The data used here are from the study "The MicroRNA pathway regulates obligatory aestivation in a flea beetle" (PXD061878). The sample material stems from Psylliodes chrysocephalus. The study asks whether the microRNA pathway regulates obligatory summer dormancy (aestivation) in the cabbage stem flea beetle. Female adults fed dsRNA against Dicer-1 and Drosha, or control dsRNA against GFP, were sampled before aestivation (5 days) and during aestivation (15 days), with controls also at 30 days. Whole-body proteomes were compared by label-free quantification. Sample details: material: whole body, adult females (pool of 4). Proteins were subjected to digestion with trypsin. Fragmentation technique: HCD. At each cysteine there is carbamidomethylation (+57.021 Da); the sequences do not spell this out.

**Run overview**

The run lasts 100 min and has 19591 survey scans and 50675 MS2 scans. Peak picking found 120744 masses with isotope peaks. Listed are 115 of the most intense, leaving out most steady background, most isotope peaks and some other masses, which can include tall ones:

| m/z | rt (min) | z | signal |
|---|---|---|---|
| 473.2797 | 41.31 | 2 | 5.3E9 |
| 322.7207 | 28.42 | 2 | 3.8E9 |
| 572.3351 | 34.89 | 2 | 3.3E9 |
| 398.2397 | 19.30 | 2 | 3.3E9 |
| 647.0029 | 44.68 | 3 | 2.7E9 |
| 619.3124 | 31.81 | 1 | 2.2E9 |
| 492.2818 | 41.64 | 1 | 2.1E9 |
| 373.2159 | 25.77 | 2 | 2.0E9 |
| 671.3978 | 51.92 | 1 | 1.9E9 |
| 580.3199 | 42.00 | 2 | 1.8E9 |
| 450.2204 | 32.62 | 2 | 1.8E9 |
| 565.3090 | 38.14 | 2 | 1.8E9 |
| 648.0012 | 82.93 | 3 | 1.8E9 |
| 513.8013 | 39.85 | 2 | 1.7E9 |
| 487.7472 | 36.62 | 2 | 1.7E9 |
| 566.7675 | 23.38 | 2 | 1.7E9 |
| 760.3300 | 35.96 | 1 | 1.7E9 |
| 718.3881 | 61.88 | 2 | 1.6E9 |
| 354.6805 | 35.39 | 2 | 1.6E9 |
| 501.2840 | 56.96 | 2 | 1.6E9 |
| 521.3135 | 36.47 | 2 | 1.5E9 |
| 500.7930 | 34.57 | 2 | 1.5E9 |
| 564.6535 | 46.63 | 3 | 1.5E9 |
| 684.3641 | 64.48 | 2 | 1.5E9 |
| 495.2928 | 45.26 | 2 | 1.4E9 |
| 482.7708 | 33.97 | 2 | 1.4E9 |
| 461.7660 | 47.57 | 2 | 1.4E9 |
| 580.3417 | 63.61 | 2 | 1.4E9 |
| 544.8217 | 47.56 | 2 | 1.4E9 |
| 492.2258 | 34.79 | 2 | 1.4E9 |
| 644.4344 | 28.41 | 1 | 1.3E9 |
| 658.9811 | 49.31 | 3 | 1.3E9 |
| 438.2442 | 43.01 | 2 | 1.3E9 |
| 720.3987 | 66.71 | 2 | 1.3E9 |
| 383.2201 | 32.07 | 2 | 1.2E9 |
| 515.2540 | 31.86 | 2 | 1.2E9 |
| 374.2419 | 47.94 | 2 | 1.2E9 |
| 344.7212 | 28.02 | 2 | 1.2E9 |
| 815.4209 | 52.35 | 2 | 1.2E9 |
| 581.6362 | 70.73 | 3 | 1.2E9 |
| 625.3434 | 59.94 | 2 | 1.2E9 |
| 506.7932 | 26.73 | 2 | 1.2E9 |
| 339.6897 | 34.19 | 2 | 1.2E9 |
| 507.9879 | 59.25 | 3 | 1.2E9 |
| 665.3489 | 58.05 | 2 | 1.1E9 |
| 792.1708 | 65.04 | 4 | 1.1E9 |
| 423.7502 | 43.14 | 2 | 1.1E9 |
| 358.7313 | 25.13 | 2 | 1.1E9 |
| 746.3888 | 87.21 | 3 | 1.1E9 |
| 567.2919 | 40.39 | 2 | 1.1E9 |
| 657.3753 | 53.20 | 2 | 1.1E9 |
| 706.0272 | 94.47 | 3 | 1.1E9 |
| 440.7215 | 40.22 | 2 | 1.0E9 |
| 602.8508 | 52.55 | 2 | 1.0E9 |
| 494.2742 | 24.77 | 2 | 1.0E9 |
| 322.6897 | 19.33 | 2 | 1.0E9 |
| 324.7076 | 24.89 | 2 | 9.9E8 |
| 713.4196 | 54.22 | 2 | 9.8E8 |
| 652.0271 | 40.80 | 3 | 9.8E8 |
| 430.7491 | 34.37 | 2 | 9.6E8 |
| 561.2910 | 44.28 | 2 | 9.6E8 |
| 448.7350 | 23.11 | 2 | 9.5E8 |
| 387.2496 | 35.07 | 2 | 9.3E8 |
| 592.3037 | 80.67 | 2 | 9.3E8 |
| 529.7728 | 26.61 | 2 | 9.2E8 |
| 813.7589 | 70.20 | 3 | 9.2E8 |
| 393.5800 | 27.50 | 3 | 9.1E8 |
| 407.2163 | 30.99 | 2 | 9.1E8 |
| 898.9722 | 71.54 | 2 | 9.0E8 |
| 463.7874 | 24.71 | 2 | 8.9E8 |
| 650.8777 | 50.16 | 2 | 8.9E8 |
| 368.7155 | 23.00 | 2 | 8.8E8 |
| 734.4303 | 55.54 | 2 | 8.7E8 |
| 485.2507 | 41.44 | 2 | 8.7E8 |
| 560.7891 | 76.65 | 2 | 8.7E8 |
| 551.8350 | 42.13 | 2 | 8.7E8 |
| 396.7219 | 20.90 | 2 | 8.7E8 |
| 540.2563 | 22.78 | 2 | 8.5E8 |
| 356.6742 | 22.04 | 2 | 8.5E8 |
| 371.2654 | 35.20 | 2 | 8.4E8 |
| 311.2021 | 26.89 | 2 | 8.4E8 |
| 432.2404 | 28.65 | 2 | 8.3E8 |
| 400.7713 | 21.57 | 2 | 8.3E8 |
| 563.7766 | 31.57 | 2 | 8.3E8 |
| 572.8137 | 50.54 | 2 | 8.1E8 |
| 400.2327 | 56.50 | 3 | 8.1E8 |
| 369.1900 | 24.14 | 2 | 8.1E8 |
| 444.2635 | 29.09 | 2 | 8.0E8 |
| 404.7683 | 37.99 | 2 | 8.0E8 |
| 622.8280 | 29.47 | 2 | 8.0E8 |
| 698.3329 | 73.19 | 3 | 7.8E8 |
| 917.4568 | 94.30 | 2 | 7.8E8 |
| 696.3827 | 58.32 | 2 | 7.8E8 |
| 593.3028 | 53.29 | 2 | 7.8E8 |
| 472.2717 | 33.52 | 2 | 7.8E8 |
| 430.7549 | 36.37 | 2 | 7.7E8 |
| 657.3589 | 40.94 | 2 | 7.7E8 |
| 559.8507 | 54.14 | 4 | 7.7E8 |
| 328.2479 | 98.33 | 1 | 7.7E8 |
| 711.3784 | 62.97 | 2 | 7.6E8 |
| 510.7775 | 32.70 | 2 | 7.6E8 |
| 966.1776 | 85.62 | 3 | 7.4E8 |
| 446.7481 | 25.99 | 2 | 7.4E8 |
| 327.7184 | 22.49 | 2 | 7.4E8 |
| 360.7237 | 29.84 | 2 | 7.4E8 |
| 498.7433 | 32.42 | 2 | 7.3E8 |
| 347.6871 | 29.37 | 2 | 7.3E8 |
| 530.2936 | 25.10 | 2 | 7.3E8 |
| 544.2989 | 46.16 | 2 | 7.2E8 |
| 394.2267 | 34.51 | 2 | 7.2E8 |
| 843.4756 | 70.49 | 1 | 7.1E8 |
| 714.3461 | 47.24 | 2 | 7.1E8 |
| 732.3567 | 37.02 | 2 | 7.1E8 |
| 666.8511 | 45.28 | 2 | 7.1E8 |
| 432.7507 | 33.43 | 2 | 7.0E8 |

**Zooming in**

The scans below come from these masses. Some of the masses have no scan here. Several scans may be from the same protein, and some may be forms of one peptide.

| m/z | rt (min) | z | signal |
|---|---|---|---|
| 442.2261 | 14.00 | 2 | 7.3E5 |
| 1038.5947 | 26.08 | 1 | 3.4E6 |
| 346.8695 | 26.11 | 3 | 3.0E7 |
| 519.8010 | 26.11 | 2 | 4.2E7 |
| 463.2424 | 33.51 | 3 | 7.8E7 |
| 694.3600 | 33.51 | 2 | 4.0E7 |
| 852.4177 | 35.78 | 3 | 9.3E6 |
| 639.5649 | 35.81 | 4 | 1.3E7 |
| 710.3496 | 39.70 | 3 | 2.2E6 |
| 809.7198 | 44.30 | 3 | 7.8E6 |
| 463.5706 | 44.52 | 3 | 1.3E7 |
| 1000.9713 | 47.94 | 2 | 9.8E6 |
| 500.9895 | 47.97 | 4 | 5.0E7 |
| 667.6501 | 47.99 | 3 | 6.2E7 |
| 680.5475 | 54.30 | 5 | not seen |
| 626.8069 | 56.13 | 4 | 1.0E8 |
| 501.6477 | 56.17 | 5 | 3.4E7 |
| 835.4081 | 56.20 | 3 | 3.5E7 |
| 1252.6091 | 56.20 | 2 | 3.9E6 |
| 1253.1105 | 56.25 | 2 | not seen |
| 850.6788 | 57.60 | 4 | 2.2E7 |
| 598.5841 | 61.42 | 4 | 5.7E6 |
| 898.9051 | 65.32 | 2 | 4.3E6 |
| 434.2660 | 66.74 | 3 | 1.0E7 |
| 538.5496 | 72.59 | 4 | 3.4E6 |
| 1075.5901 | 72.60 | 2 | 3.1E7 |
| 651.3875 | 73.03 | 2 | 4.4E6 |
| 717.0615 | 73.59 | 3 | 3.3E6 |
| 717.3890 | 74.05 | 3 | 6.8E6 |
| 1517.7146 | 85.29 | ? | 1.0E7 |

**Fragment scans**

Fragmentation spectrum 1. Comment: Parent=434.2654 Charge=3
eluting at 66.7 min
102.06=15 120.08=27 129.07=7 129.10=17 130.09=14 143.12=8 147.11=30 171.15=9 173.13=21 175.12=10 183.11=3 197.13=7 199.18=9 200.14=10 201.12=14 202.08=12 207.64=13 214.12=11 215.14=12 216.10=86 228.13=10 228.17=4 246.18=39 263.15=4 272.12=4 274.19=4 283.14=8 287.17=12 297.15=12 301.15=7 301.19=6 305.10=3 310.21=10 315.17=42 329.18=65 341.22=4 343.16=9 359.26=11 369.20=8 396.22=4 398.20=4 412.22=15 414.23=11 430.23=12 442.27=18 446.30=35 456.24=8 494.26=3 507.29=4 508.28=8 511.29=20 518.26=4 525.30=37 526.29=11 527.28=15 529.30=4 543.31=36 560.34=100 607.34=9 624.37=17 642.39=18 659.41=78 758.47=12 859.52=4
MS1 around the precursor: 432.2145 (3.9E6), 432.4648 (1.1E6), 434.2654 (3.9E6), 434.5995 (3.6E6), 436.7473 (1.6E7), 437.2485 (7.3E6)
Marked peaks: y1-H2O = 129.10 | y1-NH3 = 130.09 | y1 = 147.11 | TV-CO internal = 173.13 | TV-H2O internal = 183.11 | NI-CO internal = 200.14 | TV internal = 201.12 | NS internal = 202.08 | VN internal = 214.12 | y4-NH3++ = 215.14 | b2 = 216.10 | NI internal = 228.13 | y2-H2O = 228.17 | y2 = 246.18 | VNS-H2O internal = 283.14 | NSL-H2O internal = 297.15 | VNS internal = 301.15 | a3 = 301.19 | NSL internal = 315.17 | b3 = 329.18 | NII internal = 341.22 | y3 = 359.26 | TVVN internal = 414.23 | b4 = 442.27 | y4 = 446.30 | b5-H2O = 525.30 | b5 = 543.31 | y5 = 560.34 | b6-H2O = 624.37 | b6 = 642.39 | y6 = 659.41 | y7 = 758.47 | y8 = 859.52
Ranked matches: {"TNIITVVNSLVK": 0.99}
Source protein: Apolipophorin (PSYICH_LOCUS3168, A0A9P0CET2)

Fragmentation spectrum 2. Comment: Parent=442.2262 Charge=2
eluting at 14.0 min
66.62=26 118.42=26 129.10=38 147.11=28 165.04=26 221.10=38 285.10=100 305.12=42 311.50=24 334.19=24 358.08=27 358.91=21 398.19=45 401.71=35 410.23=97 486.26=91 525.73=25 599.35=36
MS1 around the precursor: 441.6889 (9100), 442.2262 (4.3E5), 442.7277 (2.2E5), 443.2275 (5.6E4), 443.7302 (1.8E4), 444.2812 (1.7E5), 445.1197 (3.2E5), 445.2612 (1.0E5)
Marked peaks: y1-H2O = 129.10 | y1 = 147.11 | b2-CH4SO = 221.10 | b2 = 285.10 | b3-CH4SO = 334.19 | b3 = 398.19 | p-CH4SO++ = 410.23 | y4 = 486.26 | y5 = 599.35
Ranked matches: {"M(ox)HLPNQK": 0.95}
Source protein: Apolipophorin (PSYICH_LOCUS3168, A0A9P0CET2)

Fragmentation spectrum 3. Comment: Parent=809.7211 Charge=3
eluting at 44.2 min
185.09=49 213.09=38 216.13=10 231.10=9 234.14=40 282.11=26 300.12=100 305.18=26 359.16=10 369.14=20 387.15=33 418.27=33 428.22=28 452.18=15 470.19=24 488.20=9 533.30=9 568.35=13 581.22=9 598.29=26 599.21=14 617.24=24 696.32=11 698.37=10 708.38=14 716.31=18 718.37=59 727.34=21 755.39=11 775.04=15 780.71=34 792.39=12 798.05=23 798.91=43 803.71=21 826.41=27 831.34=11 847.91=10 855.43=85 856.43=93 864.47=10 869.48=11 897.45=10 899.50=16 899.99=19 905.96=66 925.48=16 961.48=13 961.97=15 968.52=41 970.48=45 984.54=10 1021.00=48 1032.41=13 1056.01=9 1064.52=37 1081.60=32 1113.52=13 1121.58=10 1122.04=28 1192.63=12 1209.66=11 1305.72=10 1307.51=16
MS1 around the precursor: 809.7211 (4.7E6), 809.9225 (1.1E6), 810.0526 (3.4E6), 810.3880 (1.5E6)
Marked peaks: b2 = 185.09 | PD internal = 213.09 | y2-H2O = 216.13 | TE internal = 231.10 | y2 = 234.14 | b3-H2O = 282.11 | b3 = 300.12 | y3 = 305.18 | a4 = 359.16 | b4-H2O = 369.14 | b4 = 387.15 | y4 = 418.27 | y8++ = 428.22 | b5-H2O = 470.19 | b5 = 488.20 | y5 = 533.30 | b6 = 617.24 | y12++ = 698.37 | b7 = 716.31 | y7 = 718.37 | y13++ = 755.39 | y21+++ = 780.71 | y14++ = 798.91 | p-H2O+++ = 803.71 | b8 = 831.34 | y15-NH3++ = 847.91 | y8 = 855.43 | y15++ = 856.43 | y16-NH3++ = 897.45 | y16++ = 905.96 | y17-H2O++ = 961.48 | y17-NH3++ = 961.97 | y9 = 968.52 | y17++ = 970.48 | y18++ = 1021.00 | b10 = 1032.41 | y19-NH3++ = 1056.01 | y19++ = 1064.52 | y10 = 1081.60 | y20-NH3++ = 1113.52 | y20++ = 1122.04 | y11-NH3 = 1192.63 | y11 = 1209.66
Ranked matches: {"SPDSTEVDSNWQLIHGQDLASK": 0.99}
Source protein: Apolipophorin (PSYICH_LOCUS3168, A0A9P0CET2)

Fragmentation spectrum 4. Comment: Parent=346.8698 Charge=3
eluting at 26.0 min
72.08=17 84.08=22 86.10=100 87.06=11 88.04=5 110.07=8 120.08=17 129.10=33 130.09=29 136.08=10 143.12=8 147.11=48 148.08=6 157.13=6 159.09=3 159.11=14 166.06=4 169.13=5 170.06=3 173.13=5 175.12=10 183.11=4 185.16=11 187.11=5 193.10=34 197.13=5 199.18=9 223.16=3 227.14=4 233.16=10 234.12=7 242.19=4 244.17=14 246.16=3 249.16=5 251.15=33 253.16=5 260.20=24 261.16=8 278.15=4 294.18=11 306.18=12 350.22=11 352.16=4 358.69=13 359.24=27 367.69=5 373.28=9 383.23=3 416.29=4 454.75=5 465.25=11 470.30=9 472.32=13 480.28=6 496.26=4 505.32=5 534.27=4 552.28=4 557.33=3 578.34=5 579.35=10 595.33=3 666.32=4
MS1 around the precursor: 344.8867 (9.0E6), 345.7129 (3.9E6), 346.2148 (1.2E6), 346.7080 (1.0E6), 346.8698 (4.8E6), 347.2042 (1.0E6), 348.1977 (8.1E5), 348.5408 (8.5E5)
Marked peaks: imm. V = 72.08 | imm. K-NH3 = 84.08 | imm. L/I = 86.10 | imm. N = 87.06 | imm. D = 88.04 | imm. H = 110.07 | y1-H2O = 129.10 | y1-NH3 = 130.09 | y1 = 147.11 | a2 = 223.16 | y2-H2O = 242.19 | y4++ = 244.17 | b2 = 251.15 | y2 = 260.20 | b3 = 350.22 | HVD internal = 352.16 | y3 = 373.28 | y8-NH3++ = 454.75 | b4 = 465.25 | y4-NH3 = 470.30 | b5-H2O = 534.27 | b5 = 552.28 | y5-NH3 = 557.33 | b6 = 666.32
Ranked matches: {"LHVDSNLLK": 0.99}
Source protein: Apolipophorin (PSYICH_LOCUS3168, A0A9P0CET2)

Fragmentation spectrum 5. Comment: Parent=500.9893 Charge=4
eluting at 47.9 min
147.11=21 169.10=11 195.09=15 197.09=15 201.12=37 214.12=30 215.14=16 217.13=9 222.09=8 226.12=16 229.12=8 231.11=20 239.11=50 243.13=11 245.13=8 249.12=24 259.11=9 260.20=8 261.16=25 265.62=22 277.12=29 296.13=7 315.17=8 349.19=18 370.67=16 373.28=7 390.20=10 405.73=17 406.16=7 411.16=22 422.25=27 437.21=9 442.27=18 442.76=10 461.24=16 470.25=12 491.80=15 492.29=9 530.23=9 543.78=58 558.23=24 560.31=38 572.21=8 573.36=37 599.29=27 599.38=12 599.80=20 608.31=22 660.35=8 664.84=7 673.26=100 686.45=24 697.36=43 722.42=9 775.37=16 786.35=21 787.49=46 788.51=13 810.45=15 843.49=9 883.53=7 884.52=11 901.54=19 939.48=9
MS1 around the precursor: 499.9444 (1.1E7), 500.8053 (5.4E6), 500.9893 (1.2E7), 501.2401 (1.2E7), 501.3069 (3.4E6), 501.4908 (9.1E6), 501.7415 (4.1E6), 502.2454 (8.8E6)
Marked peaks: y1 = 147.11 | HG internal = 195.09 | DL-CO internal = 201.12 | LE-CO internal = 215.14 | DL internal = 229.12 | b2 = 239.11 | LE internal = 243.13 | EF-CO internal = 249.12 | EF-H2O internal = 259.11 | y2 = 261.16 | EF internal = 277.12 | b3 = 296.13 | y6++ = 349.19 | y3 = 390.20 | y7++ = 405.73 | EFE internal = 406.16 | b4 = 411.16 | EIHG internal = 437.21 | y8-H2O++ = 461.24 | y8++ = 470.25 | a5 = 530.23 | y9++ = 543.78 | b5 = 558.23 | y5 = 560.31 | y10++ = 608.31 | y11++ = 664.84 | b6 = 673.26 | y6 = 697.36 | b7 = 786.35 | y7 = 810.45 | y8 = 939.48
Ranked matches: {"THGDFDLEFEIHGLENK": 0.99}
Source protein: Apolipophorin (PSYICH_LOCUS3168, A0A9P0CET2)
Likely co-fragmented peptide: VNTLAELLK, 2+, precursor 500.81. Ions: b2 = 214.12 | y2 = 260.20 | b3 = 315.17 | y3 = 373.28 | y5 = 573.36 | y6 = 686.45 | y7 = 787.49 | y8 = 901.54

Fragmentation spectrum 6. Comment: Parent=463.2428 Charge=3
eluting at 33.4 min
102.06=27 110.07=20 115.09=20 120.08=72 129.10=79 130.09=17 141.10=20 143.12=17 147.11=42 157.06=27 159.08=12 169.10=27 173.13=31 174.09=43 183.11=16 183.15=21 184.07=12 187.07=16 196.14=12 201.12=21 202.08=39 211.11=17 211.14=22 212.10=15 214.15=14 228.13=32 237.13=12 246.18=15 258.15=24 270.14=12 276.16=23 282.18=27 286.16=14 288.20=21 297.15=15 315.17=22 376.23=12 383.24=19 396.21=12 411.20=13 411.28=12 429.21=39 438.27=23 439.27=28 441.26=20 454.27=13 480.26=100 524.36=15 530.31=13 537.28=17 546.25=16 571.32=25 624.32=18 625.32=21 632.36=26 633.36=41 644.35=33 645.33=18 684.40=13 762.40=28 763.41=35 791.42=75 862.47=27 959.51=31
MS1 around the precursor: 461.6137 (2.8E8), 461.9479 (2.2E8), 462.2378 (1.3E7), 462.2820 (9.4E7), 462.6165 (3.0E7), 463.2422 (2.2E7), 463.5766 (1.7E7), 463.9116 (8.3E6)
Marked peaks: imm. H = 110.07 | imm. F = 120.08 | y1-H2O = 129.10 | y1-NH3 = 130.09 | PA-CO internal = 141.10 | y1 = 147.11 | PA internal = 169.10 | SI-CO internal = 173.13 | a2 = 174.09 | SI-H2O internal = 183.11 | b2-H2O = 184.07 | SI internal = 201.12 | b2 = 202.08 | NP internal = 212.10 | IN internal = 228.13 | HV internal = 237.13 | y2 = 246.18 | b3-H2O = 297.15 | b3 = 315.17 | y3 = 383.24 | y6++ = 396.21 | b4-H2O = 411.20 | b4 = 429.21 | y8++ = 480.26 | y4 = 530.31 | y9++ = 537.28 | FNFH internal = 546.25 | y5 = 644.35 | y6 = 791.42 | y7 = 862.47 | y8 = 959.51
Ranked matches: {"NSINPAFNFHVK": 0.99}
Source protein: Apolipophorin (PSYICH_LOCUS3168, A0A9P0CET2)

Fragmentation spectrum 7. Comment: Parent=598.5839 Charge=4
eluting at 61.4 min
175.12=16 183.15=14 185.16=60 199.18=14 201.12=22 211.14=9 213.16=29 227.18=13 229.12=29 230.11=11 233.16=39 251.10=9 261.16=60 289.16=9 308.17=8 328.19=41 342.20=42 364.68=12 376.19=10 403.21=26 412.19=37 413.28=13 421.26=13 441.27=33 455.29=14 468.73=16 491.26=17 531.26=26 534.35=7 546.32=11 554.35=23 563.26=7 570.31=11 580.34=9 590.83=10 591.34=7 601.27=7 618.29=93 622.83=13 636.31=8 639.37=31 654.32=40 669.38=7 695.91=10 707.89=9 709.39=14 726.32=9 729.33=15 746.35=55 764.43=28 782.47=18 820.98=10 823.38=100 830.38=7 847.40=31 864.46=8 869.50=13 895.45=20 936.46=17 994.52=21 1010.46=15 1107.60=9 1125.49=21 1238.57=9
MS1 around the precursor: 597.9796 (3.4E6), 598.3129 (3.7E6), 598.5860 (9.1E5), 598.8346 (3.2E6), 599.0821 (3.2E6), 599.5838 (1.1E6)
Marked peaks: b6++ = 376.19 | b4 = 491.26 | y5 = 546.32 | y11++ = 622.83 | b5-H2O = 636.31 | b5 = 654.32 | y13++ = 707.89 | y6 = 709.39 | y14++ = 764.43 | y15++ = 820.98 | b7 = 864.46 | y16++ = 869.50 | y8 = 895.45 | y9 = 994.52 | y10 = 1107.60
Ranked matches: {"NKFTYPLLGIHLVADYGQTLK": 0.99}
Source protein: Apolipophorin (PSYICH_LOCUS3168, A0A9P0CET2)
Likely co-fragmented peptide: LFLPYLCDR, 2+, precursor 598.81. Ions: y1 = 175.12 | b2 = 261.16 | y4 = 563.26 | y5 = 726.32 | y6 = 823.38 | y7 = 936.46

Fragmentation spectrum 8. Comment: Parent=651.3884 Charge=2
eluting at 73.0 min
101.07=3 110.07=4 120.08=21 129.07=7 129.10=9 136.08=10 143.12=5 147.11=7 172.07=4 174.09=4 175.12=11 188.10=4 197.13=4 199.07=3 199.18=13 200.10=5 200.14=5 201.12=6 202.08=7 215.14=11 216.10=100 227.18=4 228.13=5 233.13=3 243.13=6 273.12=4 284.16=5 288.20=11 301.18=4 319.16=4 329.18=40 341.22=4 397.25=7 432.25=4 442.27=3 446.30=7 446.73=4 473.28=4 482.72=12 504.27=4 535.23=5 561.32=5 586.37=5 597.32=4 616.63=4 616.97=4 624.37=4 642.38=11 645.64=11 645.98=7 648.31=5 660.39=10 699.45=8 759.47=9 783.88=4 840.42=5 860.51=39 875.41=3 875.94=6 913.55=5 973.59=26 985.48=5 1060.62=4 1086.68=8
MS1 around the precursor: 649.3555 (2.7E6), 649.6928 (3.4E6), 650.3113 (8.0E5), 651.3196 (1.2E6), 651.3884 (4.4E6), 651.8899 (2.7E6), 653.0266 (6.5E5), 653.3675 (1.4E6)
Compared with scan 1, this peptide measures about 0.99 Da heavier. Recurring here: that scan's b2, b3, b4, b6, y1 and y4. Shifted by that mass: that scan's y5 to 561.32, y6 to 660.39, y7 to 759.47, y8 to 860.51.
Marked peaks: y1-H2O = 129.10 | y1 = 147.11 | a2 = 188.10 | IT-H2O internal = 197.13 | b2-NH3 = 199.07 | II-CO internal = 199.18 | NI-CO internal = 200.14 | TV internal = 201.12 | IT internal = 215.14 | b2 = 216.10 | II internal = 227.18 | NI internal = 228.13 | a3 = 301.18 | b3 = 329.18 | NII internal = 341.22 | b4 = 442.27 | y4 = 446.30 | y5 = 561.32 | b6-H2O = 624.37 | b6 = 642.38 | y6 = 660.39 | y7 = 759.47 | y8 = 860.51 | y9 = 973.59 | y10 = 1086.68
Ranked matches: {"TNIITVVN(deam)SLVK": 0.99}
Source protein: Apolipophorin (PSYICH_LOCUS3168, A0A9P0CET2)

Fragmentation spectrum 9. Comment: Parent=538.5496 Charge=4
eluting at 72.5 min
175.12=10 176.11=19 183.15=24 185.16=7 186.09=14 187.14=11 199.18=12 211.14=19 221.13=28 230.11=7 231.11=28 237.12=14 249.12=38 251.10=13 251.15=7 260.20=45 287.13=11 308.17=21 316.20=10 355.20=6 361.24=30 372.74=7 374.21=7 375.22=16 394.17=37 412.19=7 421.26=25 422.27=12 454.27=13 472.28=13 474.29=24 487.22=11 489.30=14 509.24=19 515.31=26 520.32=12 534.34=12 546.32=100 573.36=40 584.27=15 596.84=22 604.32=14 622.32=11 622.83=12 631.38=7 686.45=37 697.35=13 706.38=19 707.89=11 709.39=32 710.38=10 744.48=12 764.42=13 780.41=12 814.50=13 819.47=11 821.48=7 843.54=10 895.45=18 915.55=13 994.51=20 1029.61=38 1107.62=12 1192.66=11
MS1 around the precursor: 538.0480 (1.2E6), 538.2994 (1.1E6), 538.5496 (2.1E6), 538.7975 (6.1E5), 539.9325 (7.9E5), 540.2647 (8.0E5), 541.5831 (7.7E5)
Marked peaks: PL-CO internal = 183.15 | GQ internal = 186.09 | PL internal = 211.14 | a2 = 221.13 | QT internal = 230.11 | b2-H2O = 231.11 | b2 = 249.12 | IH internal = 251.15 | y2 = 260.20 | GQT internal = 287.13 | GIH internal = 308.17 | y6++ = 355.20 | y3 = 361.24 | YPL internal = 374.21 | b3-H2O = 394.17 | b3 = 412.19 | LGIH internal = 421.26 | y4-NH3 = 472.28 | y4 = 489.30 | b4 = 509.24 | y5 = 546.32 | b5 = 622.32 | y11++ = 622.83 | y13++ = 707.89 | y6 = 709.39 | y14++ = 764.42 | y8 = 895.45 | y9 = 994.51
Ranked matches: {"FTYPLLGIHLVADYGQTLK as its M+2 isotope": 0.99}
Source protein: Apolipophorin (PSYICH_LOCUS3168, A0A9P0CET2)

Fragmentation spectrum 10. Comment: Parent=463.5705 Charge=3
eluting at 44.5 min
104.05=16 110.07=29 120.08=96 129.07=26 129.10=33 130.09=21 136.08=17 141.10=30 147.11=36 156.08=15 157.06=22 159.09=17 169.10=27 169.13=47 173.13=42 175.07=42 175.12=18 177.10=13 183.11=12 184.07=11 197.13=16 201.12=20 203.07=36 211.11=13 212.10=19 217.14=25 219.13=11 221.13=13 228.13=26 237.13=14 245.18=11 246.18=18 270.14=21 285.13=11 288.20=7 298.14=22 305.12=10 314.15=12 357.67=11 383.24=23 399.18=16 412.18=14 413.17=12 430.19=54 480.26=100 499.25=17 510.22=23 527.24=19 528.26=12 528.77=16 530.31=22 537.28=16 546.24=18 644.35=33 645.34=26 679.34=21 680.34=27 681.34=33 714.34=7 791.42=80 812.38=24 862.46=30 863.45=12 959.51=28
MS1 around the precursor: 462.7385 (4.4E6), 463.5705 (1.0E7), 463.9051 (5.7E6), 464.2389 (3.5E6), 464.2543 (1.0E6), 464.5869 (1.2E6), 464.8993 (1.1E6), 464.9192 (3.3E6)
Against scan 6, this peptide measures about 0.98 Da heavier. Shared peaks include that scan's y3, y4, y5, y6, y7, y8, y8++ and y9++. Shifted by that mass: that scan's b2 to 203.07, b4 to 430.19.
Marked peaks: imm. H = 110.07 | imm. F = 120.08 | y1-H2O = 129.10 | y1-NH3 = 130.09 | PA-CO internal = 141.10 | y1 = 147.11 | PA internal = 169.10 | SI-CO internal = 173.13 | a2 = 175.07 | SI-H2O internal = 183.11 | SI internal = 201.12 | b2 = 203.07 | NP internal = 212.10 | IN internal = 228.13 | HV internal = 237.13 | y2 = 246.18 | FH internal = 285.13 | b3-H2O = 298.14 | y3 = 383.24 | NFH internal = 399.18 | b4-H2O = 412.18 | b4-NH3 = 413.17 | b4 = 430.19 | y8++ = 480.26 | a5 = 499.25 | b5-NH3 = 510.22 | b5 = 527.24 | y9-NH3++ = 528.77 | y4 = 530.31 | y9++ = 537.28 | FNFH internal = 546.24 | y5 = 644.35 | PAFNFH internal = 714.34 | y6 = 791.42 | y7 = 862.46 | y8 = 959.51
Ranked matches: {"N(deam)SINPAFNFHVK": 0.95}
Source protein: Apolipophorin (PSYICH_LOCUS3168, A0A9P0CET2)

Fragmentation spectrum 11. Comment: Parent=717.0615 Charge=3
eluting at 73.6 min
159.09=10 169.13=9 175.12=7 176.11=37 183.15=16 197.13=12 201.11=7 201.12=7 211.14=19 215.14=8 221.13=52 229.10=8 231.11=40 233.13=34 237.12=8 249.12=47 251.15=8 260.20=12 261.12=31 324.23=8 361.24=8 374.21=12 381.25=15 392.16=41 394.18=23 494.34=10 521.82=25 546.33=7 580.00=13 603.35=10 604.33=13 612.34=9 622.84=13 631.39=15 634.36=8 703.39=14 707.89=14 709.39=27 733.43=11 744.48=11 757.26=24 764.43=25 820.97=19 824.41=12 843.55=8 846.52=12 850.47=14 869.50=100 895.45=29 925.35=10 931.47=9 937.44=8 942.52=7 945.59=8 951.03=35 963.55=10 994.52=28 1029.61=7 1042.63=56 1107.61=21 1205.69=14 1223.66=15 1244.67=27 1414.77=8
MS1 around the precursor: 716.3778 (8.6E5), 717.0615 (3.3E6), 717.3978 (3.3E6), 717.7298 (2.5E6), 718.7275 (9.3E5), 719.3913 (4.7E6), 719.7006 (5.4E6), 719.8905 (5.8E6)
Relative to scan 7, the neutral mass is about 242.14 Da lighter. Recurring here: scan 7's y8, y9, y10, y11++, y13++, y14++, y15++ and y16++. Moved by the same mass: that scan's b4 to 249.12 (b2 here).
Marked peaks: PL-CO internal = 183.15 | TL-H2O internal = 197.13 | PL internal = 211.14 | TL internal = 215.14 | a2 = 221.13 | b2-H2O = 231.11 | YP-CO internal = 233.13 | b2 = 249.12 | IH internal = 251.15 | y2 = 260.20 | YP internal = 261.12 | PLL internal = 324.23 | y3 = 361.24 | YPL internal = 374.21 | PLLG internal = 381.25 | b3-H2O = 394.18 | PLLGI internal = 494.34 | y5 = 546.33 | y16+++ = 580.00 | y11++ = 622.84 | PLLGIH internal = 631.39 | y17+++ = 634.36 | y13++ = 707.89 | y6 = 709.39 | y14++ = 764.43 | y15++ = 820.97 | y7 = 824.41 | y16++ = 869.50 | y8 = 895.45 | y17-NH3++ = 942.52 | y17++ = 951.03 | y9 = 994.52 | y10 = 1107.61 | y11 = 1244.67 | y13 = 1414.77
Ranked matches: {"FTYPLLGIHLVADYGQTLK": 0.99}
Source protein: Apolipophorin (PSYICH_LOCUS3168, A0A9P0CET2)
Likely co-fragmented peptide: QEGDDPDPAPYLFVSLEQK, 3+, precursor 716.68. Ions: y5 = 604.33 | b7 = 757.26 | y7 = 850.47 | b9 = 925.35 | y8 = 963.55 | y10 = 1223.66

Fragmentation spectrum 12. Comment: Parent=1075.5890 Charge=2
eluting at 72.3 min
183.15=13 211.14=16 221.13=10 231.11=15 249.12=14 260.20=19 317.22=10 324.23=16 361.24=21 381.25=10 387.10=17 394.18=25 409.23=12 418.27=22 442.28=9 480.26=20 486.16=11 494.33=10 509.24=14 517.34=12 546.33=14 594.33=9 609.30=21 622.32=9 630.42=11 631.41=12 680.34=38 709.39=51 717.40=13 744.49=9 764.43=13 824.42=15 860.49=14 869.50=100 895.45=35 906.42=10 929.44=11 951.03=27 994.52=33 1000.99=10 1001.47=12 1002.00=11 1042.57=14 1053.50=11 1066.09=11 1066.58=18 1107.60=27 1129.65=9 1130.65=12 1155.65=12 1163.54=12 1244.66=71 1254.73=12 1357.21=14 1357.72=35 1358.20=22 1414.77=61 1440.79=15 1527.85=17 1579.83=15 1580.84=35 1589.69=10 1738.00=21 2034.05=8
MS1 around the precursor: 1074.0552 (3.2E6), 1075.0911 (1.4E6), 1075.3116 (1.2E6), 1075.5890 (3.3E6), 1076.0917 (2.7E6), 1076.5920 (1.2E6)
Marked peaks: PL-CO internal = 183.15 | PL internal = 211.14 | a2 = 221.13 | b2-H2O = 231.11 | b2 = 249.12 | y2 = 260.20 | PLL internal = 324.23 | y3 = 361.24 | PLLG internal = 381.25 | b3-H2O = 394.18 | PLLGI internal = 494.33 | b4 = 509.24 | y5 = 546.33 | a5 = 594.33 | b5 = 622.32 | y6 = 709.39 | b6-H2O = 717.40 | y14++ = 764.43 | y7 = 824.42 | y16-H2O++ = 860.49 | y16++ = 869.50 | y8 = 895.45 | y17++ = 951.03 | y9 = 994.52 | b9 = 1042.57 | p-H2O++ = 1066.09 | p-NH3++ = 1066.58 | y10 = 1107.60 | b10 = 1155.65 | y11 = 1244.66 | b11 = 1254.73 | y13 = 1414.77 | b13 = 1440.79 | y14 = 1527.85 | y16 = 1738.00
Ranked matches: {"FTYPLLGIHLVADYGQTLK as its M+1 isotope": 0.99}
Source protein: Apolipophorin (PSYICH_LOCUS3168, A0A9P0CET2)

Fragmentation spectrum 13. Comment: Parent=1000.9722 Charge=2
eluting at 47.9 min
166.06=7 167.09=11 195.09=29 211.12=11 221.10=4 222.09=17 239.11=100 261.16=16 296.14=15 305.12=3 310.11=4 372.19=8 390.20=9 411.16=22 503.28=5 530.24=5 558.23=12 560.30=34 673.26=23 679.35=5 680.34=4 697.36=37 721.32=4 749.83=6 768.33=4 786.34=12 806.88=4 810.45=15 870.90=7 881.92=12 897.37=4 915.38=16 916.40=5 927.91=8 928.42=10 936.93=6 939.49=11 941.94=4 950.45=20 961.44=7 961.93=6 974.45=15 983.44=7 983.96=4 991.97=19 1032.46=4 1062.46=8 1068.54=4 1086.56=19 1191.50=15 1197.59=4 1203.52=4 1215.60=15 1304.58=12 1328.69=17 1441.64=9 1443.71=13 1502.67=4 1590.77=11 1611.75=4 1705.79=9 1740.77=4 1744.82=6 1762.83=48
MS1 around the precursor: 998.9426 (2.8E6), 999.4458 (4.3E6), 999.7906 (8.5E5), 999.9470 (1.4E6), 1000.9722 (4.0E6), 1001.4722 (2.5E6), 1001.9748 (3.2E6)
The same neutral mass as scan 5, at another charge and at about the same time. The peaks in common include that scan's b6, b7, y2, y3, y5, y6, y7 and y8.
Marked peaks: HG-CO internal = 167.09 | HG internal = 195.09 | a2 = 211.12 | b2-H2O = 221.10 | b2 = 239.11 | y2 = 261.16 | b3 = 296.14 | HGD internal = 310.11 | y3-H2O = 372.19 | y3 = 390.20 | b4 = 411.16 | y4 = 503.28 | a5 = 530.24 | b5 = 558.23 | y5 = 560.30 | b6 = 673.26 | y6-H2O = 679.35 | y6-NH3 = 680.34 | y6 = 697.36 | b12++ = 721.32 | b13++ = 749.83 | b7-H2O = 768.33 | b7 = 786.34 | y7 = 810.45 | b15++ = 870.90 | y15++ = 881.92 | b8-H2O = 897.37 | b8 = 915.38 | b16++ = 927.91 | b16++ 13C = 928.42 | y8 = 939.49 | y16-NH3++ = 941.94 | y16++ = 950.45 | p-H2O++ = 991.97 | b9 = 1062.46 | y9 = 1086.56 | b10 = 1191.50 | y10-H2O = 1197.59 | y10 = 1215.60 | b11 = 1304.58 | y11 = 1328.69 | b12 = 1441.64 | y12 = 1443.71 | y13 = 1590.77 | b14 = 1611.75 | y14 = 1705.79 | b15 = 1740.77 | y15-H2O = 1744.82 | y15 = 1762.83
Ranked matches: {"THGDFDLEFEIHGLENK": 0.99}
Source protein: Apolipophorin (PSYICH_LOCUS3168, A0A9P0CET2)

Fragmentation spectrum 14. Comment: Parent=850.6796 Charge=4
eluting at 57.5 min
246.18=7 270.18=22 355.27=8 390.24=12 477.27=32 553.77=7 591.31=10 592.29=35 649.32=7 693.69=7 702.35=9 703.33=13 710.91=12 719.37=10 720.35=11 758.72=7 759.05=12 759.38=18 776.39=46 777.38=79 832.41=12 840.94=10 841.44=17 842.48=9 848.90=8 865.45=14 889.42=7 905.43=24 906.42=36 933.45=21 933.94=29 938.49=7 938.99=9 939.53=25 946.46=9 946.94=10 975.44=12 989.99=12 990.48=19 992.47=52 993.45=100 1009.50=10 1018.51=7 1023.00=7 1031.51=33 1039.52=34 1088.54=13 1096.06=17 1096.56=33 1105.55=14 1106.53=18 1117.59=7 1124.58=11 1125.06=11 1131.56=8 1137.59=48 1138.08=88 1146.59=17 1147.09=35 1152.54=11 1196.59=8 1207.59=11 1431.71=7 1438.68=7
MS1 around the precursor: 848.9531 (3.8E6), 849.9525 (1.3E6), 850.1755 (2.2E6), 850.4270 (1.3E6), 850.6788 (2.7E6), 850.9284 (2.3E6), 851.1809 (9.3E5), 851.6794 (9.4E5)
Marked peaks: y2 = 246.18 | b3 = 270.18 | y4 = 390.24 | y5 = 477.27 | y11++ = 553.77 | y6 = 592.29 | y7-H2O = 702.35 | y7-NH3 = 703.33 | y7 = 720.35 | y8 = 777.38 | y9 = 906.42 | b17++ = 938.49 | b17++ 13C = 938.99 | y10-H2O = 975.44 | y10 = 993.45 | b19++ = 1039.52 | y11-H2O = 1088.54 | b20++ = 1096.06 | b11 = 1096.56 | y11 = 1106.53 | b21-H2O++ = 1137.59 | b21-NH3++ = 1138.08 | b21++ = 1146.59 | b21++ 13C = 1147.09 | y12 = 1207.59
Ranked matches: {"VIGLNGNIGEERPHEIFSDLTISEGQN(deam)SGSVK as its M+2 isotope": 0.85, "VIGLNGNIGEERPHEIFSDLTISEGQ(deam)NSGSVK as its M+2 isotope": 0.05}
Source protein: Apolipophorin (PSYICH_LOCUS3168, A0A9P0CET2)

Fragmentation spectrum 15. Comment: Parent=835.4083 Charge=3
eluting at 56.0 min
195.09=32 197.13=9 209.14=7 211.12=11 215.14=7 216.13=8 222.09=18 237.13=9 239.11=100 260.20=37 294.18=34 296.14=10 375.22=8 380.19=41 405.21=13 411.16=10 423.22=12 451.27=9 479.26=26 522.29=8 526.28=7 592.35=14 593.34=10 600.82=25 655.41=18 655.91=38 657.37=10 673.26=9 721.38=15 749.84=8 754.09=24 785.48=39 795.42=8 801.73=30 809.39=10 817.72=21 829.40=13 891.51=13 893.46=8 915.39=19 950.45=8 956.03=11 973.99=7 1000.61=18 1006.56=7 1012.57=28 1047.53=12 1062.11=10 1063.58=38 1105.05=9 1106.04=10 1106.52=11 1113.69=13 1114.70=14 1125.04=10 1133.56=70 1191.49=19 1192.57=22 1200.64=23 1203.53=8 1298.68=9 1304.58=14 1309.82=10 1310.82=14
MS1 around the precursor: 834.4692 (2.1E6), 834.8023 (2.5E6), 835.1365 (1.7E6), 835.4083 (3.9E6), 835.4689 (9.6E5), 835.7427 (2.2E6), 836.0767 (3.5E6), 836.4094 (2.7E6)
Relative to scan 13, this peptide measures about 503.27 Da heavier. Recurring here: scan 13's b2, b3, b4, b6, b8, b10, b11 and b13++. Moved by the same mass, divided by the ion's charge: that scan's y3 to 893.46 (y7 here), y4 to 1006.56 (y8 here), y5 to 1063.58 (y9 here), y6 to 1200.64 (y10 here), y15++ to 1133.56 (y19++ here).
Marked peaks: HG internal = 195.09 | a2 = 211.12 | b2 = 239.11 | y2 = 294.18 | b3 = 296.14 | EIH internal = 380.19 | y3-H2O = 405.21 | b4 = 411.16 | y3 = 423.22 | y4 = 522.29 | y10++ = 600.82 | y11++ = 657.37 | b6 = 673.26 | b13++ = 749.84 | y13++ = 795.42 | y20+++ = 801.73 | p-H2O+++ = 829.40 | y7 = 893.46 | b8 = 915.39 | y16++ = 973.99 | y8 = 1006.56 | y17++ = 1047.53 | y9 = 1063.58 | y18++ = 1105.05 | b19++ = 1106.04 | y19-NH3++ = 1125.04 | y19++ = 1133.56 | b10 = 1191.49 | y10 = 1200.64 | b11 = 1304.58
Ranked matches: {"THGDFDLEFEIHGLENKVEFK": 0.99}
Source protein: Apolipophorin (PSYICH_LOCUS3168, A0A9P0CET2)

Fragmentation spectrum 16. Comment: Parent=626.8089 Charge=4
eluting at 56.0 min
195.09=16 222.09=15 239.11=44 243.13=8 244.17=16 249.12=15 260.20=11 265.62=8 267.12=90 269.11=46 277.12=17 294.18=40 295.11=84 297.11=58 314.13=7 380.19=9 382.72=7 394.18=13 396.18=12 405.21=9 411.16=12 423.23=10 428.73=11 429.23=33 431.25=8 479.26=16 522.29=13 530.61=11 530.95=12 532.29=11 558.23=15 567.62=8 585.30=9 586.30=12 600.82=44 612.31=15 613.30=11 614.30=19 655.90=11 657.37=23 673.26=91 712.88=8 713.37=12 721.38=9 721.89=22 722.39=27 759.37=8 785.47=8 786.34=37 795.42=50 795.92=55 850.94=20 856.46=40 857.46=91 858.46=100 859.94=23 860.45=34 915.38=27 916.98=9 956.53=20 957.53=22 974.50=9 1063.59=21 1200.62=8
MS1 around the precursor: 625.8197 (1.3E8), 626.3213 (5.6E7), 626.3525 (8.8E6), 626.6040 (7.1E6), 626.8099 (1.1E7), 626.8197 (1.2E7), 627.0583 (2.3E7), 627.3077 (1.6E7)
Same neutral mass as scan 15, in a different charge state and at about the same time. Recurring here: scan 15's b8, y2, y3, y4, y9, y10++, y11++ and y13++.
Marked peaks: b2 = 239.11 | y2 = 294.18 | EIH internal = 380.19 | y6++ = 382.72 | y3-H2O = 405.21 | b4 = 411.16 | y3 = 423.23 | y4 = 522.29 | y13+++ = 530.61 | y13+++ 13C = 530.95 | y9++ = 532.29 | b5 = 558.23 | y10++ = 600.82 | y11++ = 657.37 | b6 = 673.26 | y12-H2O++ = 712.88 | y12-NH3++ = 713.37 | y12++ = 721.89 | y12++ 13C = 722.39 | b7 = 786.34 | y13++ = 795.42 | y13++ 13C = 795.92 | y14-H2O++ = 850.94 | y14++ = 859.94 | y14++ 13C = 860.45 | b8 = 915.38 | y9 = 1063.59
Ranked matches: {"THGDFDLEFEIHGLENKVEFK": 0.99}
Source protein: Apolipophorin (PSYICH_LOCUS3168, A0A9P0CET2)

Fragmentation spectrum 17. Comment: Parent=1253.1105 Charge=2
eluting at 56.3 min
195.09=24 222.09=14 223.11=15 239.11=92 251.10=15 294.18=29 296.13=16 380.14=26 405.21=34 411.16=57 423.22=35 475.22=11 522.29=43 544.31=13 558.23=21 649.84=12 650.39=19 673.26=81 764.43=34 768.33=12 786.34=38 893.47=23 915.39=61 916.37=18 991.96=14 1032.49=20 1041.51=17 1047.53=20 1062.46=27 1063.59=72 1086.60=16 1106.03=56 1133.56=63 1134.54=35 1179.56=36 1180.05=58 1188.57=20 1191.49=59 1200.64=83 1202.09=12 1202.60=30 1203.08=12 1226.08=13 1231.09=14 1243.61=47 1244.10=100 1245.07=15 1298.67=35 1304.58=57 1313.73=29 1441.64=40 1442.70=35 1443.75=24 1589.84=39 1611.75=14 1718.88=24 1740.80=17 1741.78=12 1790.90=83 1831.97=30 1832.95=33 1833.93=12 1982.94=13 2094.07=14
Marked peaks: HG internal = 195.09 | b2 = 239.11 | y2 = 294.18 | b3 = 296.13 | y3-H2O = 405.21 | b4 = 411.16 | y3 = 423.22 | y4 = 522.29 | b5 = 558.23 | y5 = 650.39 | b6 = 673.26 | y6 = 764.43 | b7-H2O = 768.33 | b7 = 786.34 | y7 = 893.47 | b8 = 915.39 | b17++ = 991.96 | b18-H2O++ = 1032.49 | b18++ = 1041.51 | y17++ = 1047.53 | b9 = 1062.46 | y9 = 1063.59 | b19++ = 1106.03 | y19++ = 1133.56 | b20++ = 1179.56 | b20++ 13C = 1180.05 | b10 = 1191.49 | y10 = 1200.64 | y20++ = 1202.09 | y20++ 13C = 1202.60 | p-H2O++ = 1243.61 | p-NH3++ = 1244.10 | b11 = 1304.58 | y11 = 1313.73 | b12 = 1441.64 | y13 = 1589.84 | b14 = 1611.75 | y14 = 1718.88 | b15 = 1740.80 | y15 = 1831.97 | b17 = 1982.94 | y17 = 2094.07
Ranked matches: {"THGDFDLEFEIHGLENKVEFK as its M+1 isotope": 0.99}
Source protein: Apolipophorin (PSYICH_LOCUS3168, A0A9P0CET2)

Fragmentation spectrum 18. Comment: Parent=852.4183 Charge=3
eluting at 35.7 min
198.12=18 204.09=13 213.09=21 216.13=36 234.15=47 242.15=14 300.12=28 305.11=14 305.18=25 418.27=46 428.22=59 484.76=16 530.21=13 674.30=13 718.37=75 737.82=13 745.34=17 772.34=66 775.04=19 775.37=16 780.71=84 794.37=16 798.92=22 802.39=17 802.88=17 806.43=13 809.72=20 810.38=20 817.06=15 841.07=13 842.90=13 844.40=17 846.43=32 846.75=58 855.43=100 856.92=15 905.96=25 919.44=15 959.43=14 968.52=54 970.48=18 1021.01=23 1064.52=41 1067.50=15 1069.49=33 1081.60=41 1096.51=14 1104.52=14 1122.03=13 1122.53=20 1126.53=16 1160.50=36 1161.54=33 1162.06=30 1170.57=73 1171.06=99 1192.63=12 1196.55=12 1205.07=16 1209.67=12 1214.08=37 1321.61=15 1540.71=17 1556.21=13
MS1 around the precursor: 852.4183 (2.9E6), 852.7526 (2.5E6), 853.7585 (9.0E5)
Relative to scan 3, the neutral mass is about 128.09 Da heavier. Recurring here: that scan's y11, y14++, y16++, y17++, y18++, y19++, y20++ and y21+++. Shifted by that mass: scan 3's b3 to 428.22 (b4 here), b6 to 745.34 (b7 here), b7 to 844.40 (b8 here), b8 to 959.43 (b9 here), b10 to 1160.50 (b11 here).
Marked peaks: b2-H2O = 198.12 | PD internal = 213.09 | b2 = 216.13 | y2 = 234.15 | QL internal = 242.15 | SPD internal = 300.12 | y3 = 305.18 | y4 = 418.27 | b4 = 428.22 | y9++ = 484.76 | PDSTE internal = 530.21 | y7 = 718.37 | b13++ = 737.82 | b7 = 745.34 | y21+++ = 780.71 | b14++ = 794.37 | y14++ = 798.92 | y22+++ = 809.72 | b8 = 844.40 | p-H2O+++ = 846.43 | p-NH3+++ = 846.75 | y8 = 855.43 | y16++ = 905.96 | b16++ = 919.44 | b9 = 959.43 | y9 = 968.52 | y17++ = 970.48 | y18++ = 1021.01 | y19++ = 1064.52 | b19++ = 1069.49 | y10 = 1081.60 | y20++ = 1122.03 | y20++ 13C = 1122.53 | b11 = 1160.50 | b21++ = 1161.54 | y21-NH3++ = 1162.06 | y21++ = 1170.57 | y11-NH3 = 1192.63 | b22-NH3++ = 1196.55 | b22++ = 1205.07 | y11 = 1209.67 | y22++ = 1214.08
Ranked matches: {"KSPDSTEVDSNWQLIHGQDLASK": 0.99}
Source protein: Apolipophorin (PSYICH_LOCUS3168, A0A9P0CET2)

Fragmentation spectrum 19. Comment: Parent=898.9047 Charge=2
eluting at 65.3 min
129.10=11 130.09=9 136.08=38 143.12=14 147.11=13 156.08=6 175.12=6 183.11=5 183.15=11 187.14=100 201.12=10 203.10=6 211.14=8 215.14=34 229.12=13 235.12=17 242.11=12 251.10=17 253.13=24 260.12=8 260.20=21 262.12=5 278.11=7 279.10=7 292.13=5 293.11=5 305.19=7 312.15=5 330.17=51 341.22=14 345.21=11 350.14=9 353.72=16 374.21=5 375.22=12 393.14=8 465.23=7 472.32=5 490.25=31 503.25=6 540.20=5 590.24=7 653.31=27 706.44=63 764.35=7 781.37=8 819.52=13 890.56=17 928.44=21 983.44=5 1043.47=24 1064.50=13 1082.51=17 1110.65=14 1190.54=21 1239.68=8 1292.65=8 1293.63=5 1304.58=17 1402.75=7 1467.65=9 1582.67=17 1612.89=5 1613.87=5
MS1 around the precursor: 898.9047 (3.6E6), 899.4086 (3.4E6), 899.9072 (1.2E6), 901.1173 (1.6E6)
Marked peaks: y1-H2O = 129.10 | y1-NH3 = 130.09 | imm. Y = 136.08 | y1 = 147.11 | a2 = 187.14 | LD-CO internal = 201.12 | b2 = 215.14 | LD internal = 229.12 | DY-CO internal = 251.10 | y2 = 260.20 | NF internal = 262.12 | YN internal = 278.11 | DY internal = 279.10 | QY internal = 292.13 | b3-H2O = 312.15 | b3 = 330.17 | y3 = 375.22 | DYN internal = 393.14 | y4 = 490.25 | b5-NH3 = 590.24 | y5 = 653.31 | y6-NH3 = 764.35 | y6 = 781.37 | y7 = 928.44 | y8 = 1043.47 | y9 = 1190.54 | y10 = 1304.58 | y11 = 1467.65 | y12 = 1582.67
Ranked matches: {"TLDYNFDFQYN(deam)DIK": 0.99}
Source protein: Apolipophorin (PSYICH_LOCUS3168, A0A9P0CET2)

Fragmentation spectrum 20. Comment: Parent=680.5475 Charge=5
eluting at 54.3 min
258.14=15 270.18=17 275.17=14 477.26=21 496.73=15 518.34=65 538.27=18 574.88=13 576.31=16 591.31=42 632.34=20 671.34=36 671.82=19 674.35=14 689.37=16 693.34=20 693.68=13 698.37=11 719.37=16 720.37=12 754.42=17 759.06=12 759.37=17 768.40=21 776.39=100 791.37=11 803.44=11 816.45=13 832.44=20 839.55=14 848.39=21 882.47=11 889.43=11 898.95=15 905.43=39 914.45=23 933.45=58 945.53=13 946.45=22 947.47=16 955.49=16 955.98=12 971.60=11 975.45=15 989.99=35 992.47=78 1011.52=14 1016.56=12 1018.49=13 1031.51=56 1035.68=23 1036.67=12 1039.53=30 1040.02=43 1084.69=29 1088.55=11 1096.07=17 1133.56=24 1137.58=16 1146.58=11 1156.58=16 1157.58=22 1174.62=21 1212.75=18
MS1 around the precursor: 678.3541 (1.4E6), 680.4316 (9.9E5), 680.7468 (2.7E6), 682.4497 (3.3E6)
Marked peaks: b3 = 270.18 | y5 = 477.26 | y10++ = 496.73 | y6 = 591.31 | b19+++ = 693.34 | y7 = 719.37 | y8-NH3 = 759.37 | y8 = 776.39 | y9 = 905.43 | y18-NH3++ = 947.47 | y18++ = 955.98 | y10-NH3 = 975.45 | y10 = 992.47 | b19++ = 1039.53 | b19++ 13C = 1040.02 | b20++ = 1096.07 | b21-H2O++ = 1137.58 | b21++ = 1146.58
Ranked matches: {"VIGLNGNIGEERPHEIFSDLTISEGQNSGSVK as its M+2 isotope": 0.90}
Source protein: Apolipophorin (PSYICH_LOCUS3168, A0A9P0CET2)

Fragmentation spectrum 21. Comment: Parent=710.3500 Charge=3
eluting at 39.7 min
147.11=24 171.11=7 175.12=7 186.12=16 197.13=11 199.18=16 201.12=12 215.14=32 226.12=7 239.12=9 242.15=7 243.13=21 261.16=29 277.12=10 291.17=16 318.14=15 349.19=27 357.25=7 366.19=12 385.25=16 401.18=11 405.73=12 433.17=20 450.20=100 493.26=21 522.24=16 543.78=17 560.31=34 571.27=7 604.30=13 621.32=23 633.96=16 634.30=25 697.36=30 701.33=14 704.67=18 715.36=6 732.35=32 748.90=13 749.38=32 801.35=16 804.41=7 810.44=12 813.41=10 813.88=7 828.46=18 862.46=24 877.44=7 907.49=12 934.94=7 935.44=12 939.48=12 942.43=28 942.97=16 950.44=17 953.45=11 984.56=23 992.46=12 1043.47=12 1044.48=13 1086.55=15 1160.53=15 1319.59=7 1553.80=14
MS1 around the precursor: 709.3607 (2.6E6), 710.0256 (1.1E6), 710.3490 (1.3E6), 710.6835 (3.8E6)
Relative to scan 13, this peptide measures about 128.10 Da heavier. Shared peaks include that scan's y2, y5, y6, y7, y8, y9 and y16++. Shifted by that mass, divided by the ion's charge: scan 13's b6 to 801.35 (b7 here), b8 to 1043.47 (b9 here), b10 to 1319.59 (b11 here), b13++ to 813.88 (b14++ here), b15++ to 934.94 (b16++ here).
Marked peaks: y1 = 147.11 | y2 = 261.16 | y6++ = 349.19 | b7++ = 401.18 | y7++ = 405.73 | b9++ = 522.24 | y9++ = 543.78 | y5 = 560.31 | y16+++ = 633.96 | y16+++ 13C = 634.30 | y6 = 697.36 | p-NH3+++ = 704.67 | b7 = 801.35 | y7 = 810.44 | b14++ = 813.88 | b16++ = 934.94 | b16++ 13C = 935.44 | y8 = 939.48 | y16++ = 950.44 | y17-NH3++ = 992.46 | b9 = 1043.47 | b9 13C = 1044.48 | y9 = 1086.55 | b11 = 1319.59
Ranked matches: {"KTHGDFDLEFEIHGLENK": 0.99}
Source protein: Apolipophorin (PSYICH_LOCUS3168, A0A9P0CET2)

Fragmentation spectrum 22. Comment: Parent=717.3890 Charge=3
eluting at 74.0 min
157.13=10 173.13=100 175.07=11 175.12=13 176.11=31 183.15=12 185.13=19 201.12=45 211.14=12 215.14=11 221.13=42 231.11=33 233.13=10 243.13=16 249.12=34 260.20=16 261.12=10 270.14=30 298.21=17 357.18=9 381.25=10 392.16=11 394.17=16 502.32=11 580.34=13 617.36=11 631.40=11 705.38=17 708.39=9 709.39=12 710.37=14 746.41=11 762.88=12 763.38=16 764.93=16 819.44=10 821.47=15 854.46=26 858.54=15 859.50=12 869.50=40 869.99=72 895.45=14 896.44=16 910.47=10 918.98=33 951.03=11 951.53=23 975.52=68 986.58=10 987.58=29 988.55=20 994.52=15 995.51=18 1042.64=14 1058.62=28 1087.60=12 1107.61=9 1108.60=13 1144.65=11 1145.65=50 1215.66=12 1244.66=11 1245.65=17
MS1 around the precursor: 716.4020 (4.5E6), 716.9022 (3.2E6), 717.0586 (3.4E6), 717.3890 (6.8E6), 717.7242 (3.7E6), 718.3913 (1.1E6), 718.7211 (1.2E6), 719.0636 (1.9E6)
Compared with scan 11, this peptide measures about 0.98 Da heavier. Recurring here: scan 11's b2 and y2. Moved by the same mass: that scan's y6 to 710.37, y8 to 896.44, y9 to 995.51, y10 to 1108.60, y11 to 1245.65.
Marked peaks: a2 = 221.13 | b2-H2O = 231.11 | b2 = 249.12 | y2 = 260.20 | PLLG internal = 381.25 | b3-H2O = 394.17 | PLLGIH internal = 631.40 | y13++ = 708.39 | y6 = 710.37 | y14++ = 764.93 | y15++ = 821.47 | y16++ = 869.99 | y8 = 896.44 | y17++ = 951.53 | y9 = 995.51 | y10 = 1108.60 | y11 = 1245.65
Ranked matches: {"FTYPLLGIHLVADYGQ(deam)TLK": 0.85}
Source protein: Apolipophorin (PSYICH_LOCUS3168, A0A9P0CET2)

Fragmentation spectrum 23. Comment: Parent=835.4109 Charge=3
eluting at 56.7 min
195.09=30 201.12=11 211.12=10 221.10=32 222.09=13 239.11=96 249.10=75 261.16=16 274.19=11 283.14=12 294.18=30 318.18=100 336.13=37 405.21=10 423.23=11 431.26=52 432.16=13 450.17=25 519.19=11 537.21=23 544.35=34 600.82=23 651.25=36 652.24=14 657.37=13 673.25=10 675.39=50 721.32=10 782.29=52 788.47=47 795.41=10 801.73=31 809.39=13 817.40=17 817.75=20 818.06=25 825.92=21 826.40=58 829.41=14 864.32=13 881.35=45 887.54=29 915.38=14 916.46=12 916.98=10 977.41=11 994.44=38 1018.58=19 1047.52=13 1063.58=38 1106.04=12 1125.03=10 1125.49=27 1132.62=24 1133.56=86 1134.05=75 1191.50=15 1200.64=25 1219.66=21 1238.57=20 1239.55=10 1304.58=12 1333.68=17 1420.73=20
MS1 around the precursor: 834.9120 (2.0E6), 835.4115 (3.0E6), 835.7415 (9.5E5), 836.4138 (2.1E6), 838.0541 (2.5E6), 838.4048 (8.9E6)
Same neutral mass as scan 16, in a different charge state. Shared peaks include scan 16's b6, b8, y2, y3, y9, y10++, y11++ and y13++.
Marked peaks: a2 = 211.12 | b2-H2O = 221.10 | b2 = 239.11 | y2 = 294.18 | y3-H2O = 405.21 | y3 = 423.23 | y10++ = 600.82 | y11++ = 657.37 | b6 = 673.25 | b12++ = 721.32 | y13++ = 795.41 | y20+++ = 801.73 | p-H2O+++ = 829.41 | b8 = 915.38 | y17++ = 1047.52 | y9 = 1063.58 | b19++ = 1106.04 | y19-NH3++ = 1125.03 | y19++ = 1133.56 | b10 = 1191.50 | y10 = 1200.64 | b11 = 1304.58
Ranked matches: {"THGDFDLEFEIHGLENKVEFK": 0.90}
Source protein: Apolipophorin (PSYICH_LOCUS3168, A0A9P0CET2)

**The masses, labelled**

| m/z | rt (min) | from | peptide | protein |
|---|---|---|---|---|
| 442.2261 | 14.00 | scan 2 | M(ox)HLPNQK | Apolipophorin (A0A9P0CET2) |
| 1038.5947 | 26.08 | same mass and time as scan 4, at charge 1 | LHVDSNLLK | Apolipophorin (A0A9P0CET2) |
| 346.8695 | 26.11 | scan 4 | LHVDSNLLK | Apolipophorin (A0A9P0CET2) |
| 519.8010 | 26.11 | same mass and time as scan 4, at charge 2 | LHVDSNLLK | Apolipophorin (A0A9P0CET2) |
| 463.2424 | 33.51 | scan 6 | NSINPAFNFHVK | Apolipophorin (A0A9P0CET2) |
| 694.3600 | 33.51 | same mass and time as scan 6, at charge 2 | NSINPAFNFHVK | Apolipophorin (A0A9P0CET2) |
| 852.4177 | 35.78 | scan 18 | KSPDSTEVDSNWQLIHGQDLASK | Apolipophorin (A0A9P0CET2) |
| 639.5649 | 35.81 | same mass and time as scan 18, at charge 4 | KSPDSTEVDSNWQLIHGQDLASK | Apolipophorin (A0A9P0CET2) |
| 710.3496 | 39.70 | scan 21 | KTHGDFDLEFEIHGLENK | Apolipophorin (A0A9P0CET2) |
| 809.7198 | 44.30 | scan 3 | SPDSTEVDSNWQLIHGQDLASK | Apolipophorin (A0A9P0CET2) |
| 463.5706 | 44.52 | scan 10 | N(deam)SINPAFNFHVK | Apolipophorin (A0A9P0CET2) |
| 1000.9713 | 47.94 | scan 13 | THGDFDLEFEIHGLENK | Apolipophorin (A0A9P0CET2) |
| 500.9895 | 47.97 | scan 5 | THGDFDLEFEIHGLENK | Apolipophorin (A0A9P0CET2) |
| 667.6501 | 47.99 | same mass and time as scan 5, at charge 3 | THGDFDLEFEIHGLENK | Apolipophorin (A0A9P0CET2) |
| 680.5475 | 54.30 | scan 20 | VIGLNGNIGEERPHEIFSDLTISEGQNSGSVK as its M+2 isotope | Apolipophorin (A0A9P0CET2) |
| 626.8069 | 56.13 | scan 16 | THGDFDLEFEIHGLENKVEFK | Apolipophorin (A0A9P0CET2) |
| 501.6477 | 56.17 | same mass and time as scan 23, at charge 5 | THGDFDLEFEIHGLENKVEFK | Apolipophorin (A0A9P0CET2) |
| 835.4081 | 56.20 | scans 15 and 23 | THGDFDLEFEIHGLENKVEFK | Apolipophorin (A0A9P0CET2) |
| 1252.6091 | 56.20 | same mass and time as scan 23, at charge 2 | THGDFDLEFEIHGLENKVEFK | Apolipophorin (A0A9P0CET2) |
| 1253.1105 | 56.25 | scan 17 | THGDFDLEFEIHGLENKVEFK as its M+1 isotope | Apolipophorin (A0A9P0CET2) |
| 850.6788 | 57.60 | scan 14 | VIGLNGNIGEERPHEIFSDLTISEGQN(deam)SGSVK as its M+2 isotope | Apolipophorin (A0A9P0CET2) |
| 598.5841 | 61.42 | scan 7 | NKFTYPLLGIHLVADYGQTLK | Apolipophorin (A0A9P0CET2) |
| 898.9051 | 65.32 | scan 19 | TLDYNFDFQYN(deam)DIK | Apolipophorin (A0A9P0CET2) |
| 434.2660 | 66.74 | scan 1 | TNIITVVNSLVK | Apolipophorin (A0A9P0CET2) |
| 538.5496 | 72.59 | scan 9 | FTYPLLGIHLVADYGQTLK as its M+2 isotope | Apolipophorin (A0A9P0CET2) |
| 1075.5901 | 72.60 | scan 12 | FTYPLLGIHLVADYGQTLK as its M+1 isotope | Apolipophorin (A0A9P0CET2) |
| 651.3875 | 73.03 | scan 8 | TNIITVVN(deam)SLVK | Apolipophorin (A0A9P0CET2) |
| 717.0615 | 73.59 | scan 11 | FTYPLLGIHLVADYGQTLK | Apolipophorin (A0A9P0CET2) |
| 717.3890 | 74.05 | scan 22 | FTYPLLGIHLVADYGQ(deam)TLK | Apolipophorin (A0A9P0CET2) |
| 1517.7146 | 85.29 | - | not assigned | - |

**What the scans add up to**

- Scans 1, 2, 3, 4, 5, 6, 7, 8, 9, 10, 11, 12, 13, 14, 15, 16, 17, 18, 19, 20, 21, 22 and 23: 13 peptides of Apolipophorin (PSYICH_LOCUS3168, A0A9P0CET2). These scans cover residues 1132-1170, 1173-1181, 1188-1199, 1204-1238, 1252-1286 and 1298-1319 of its 3356 residues.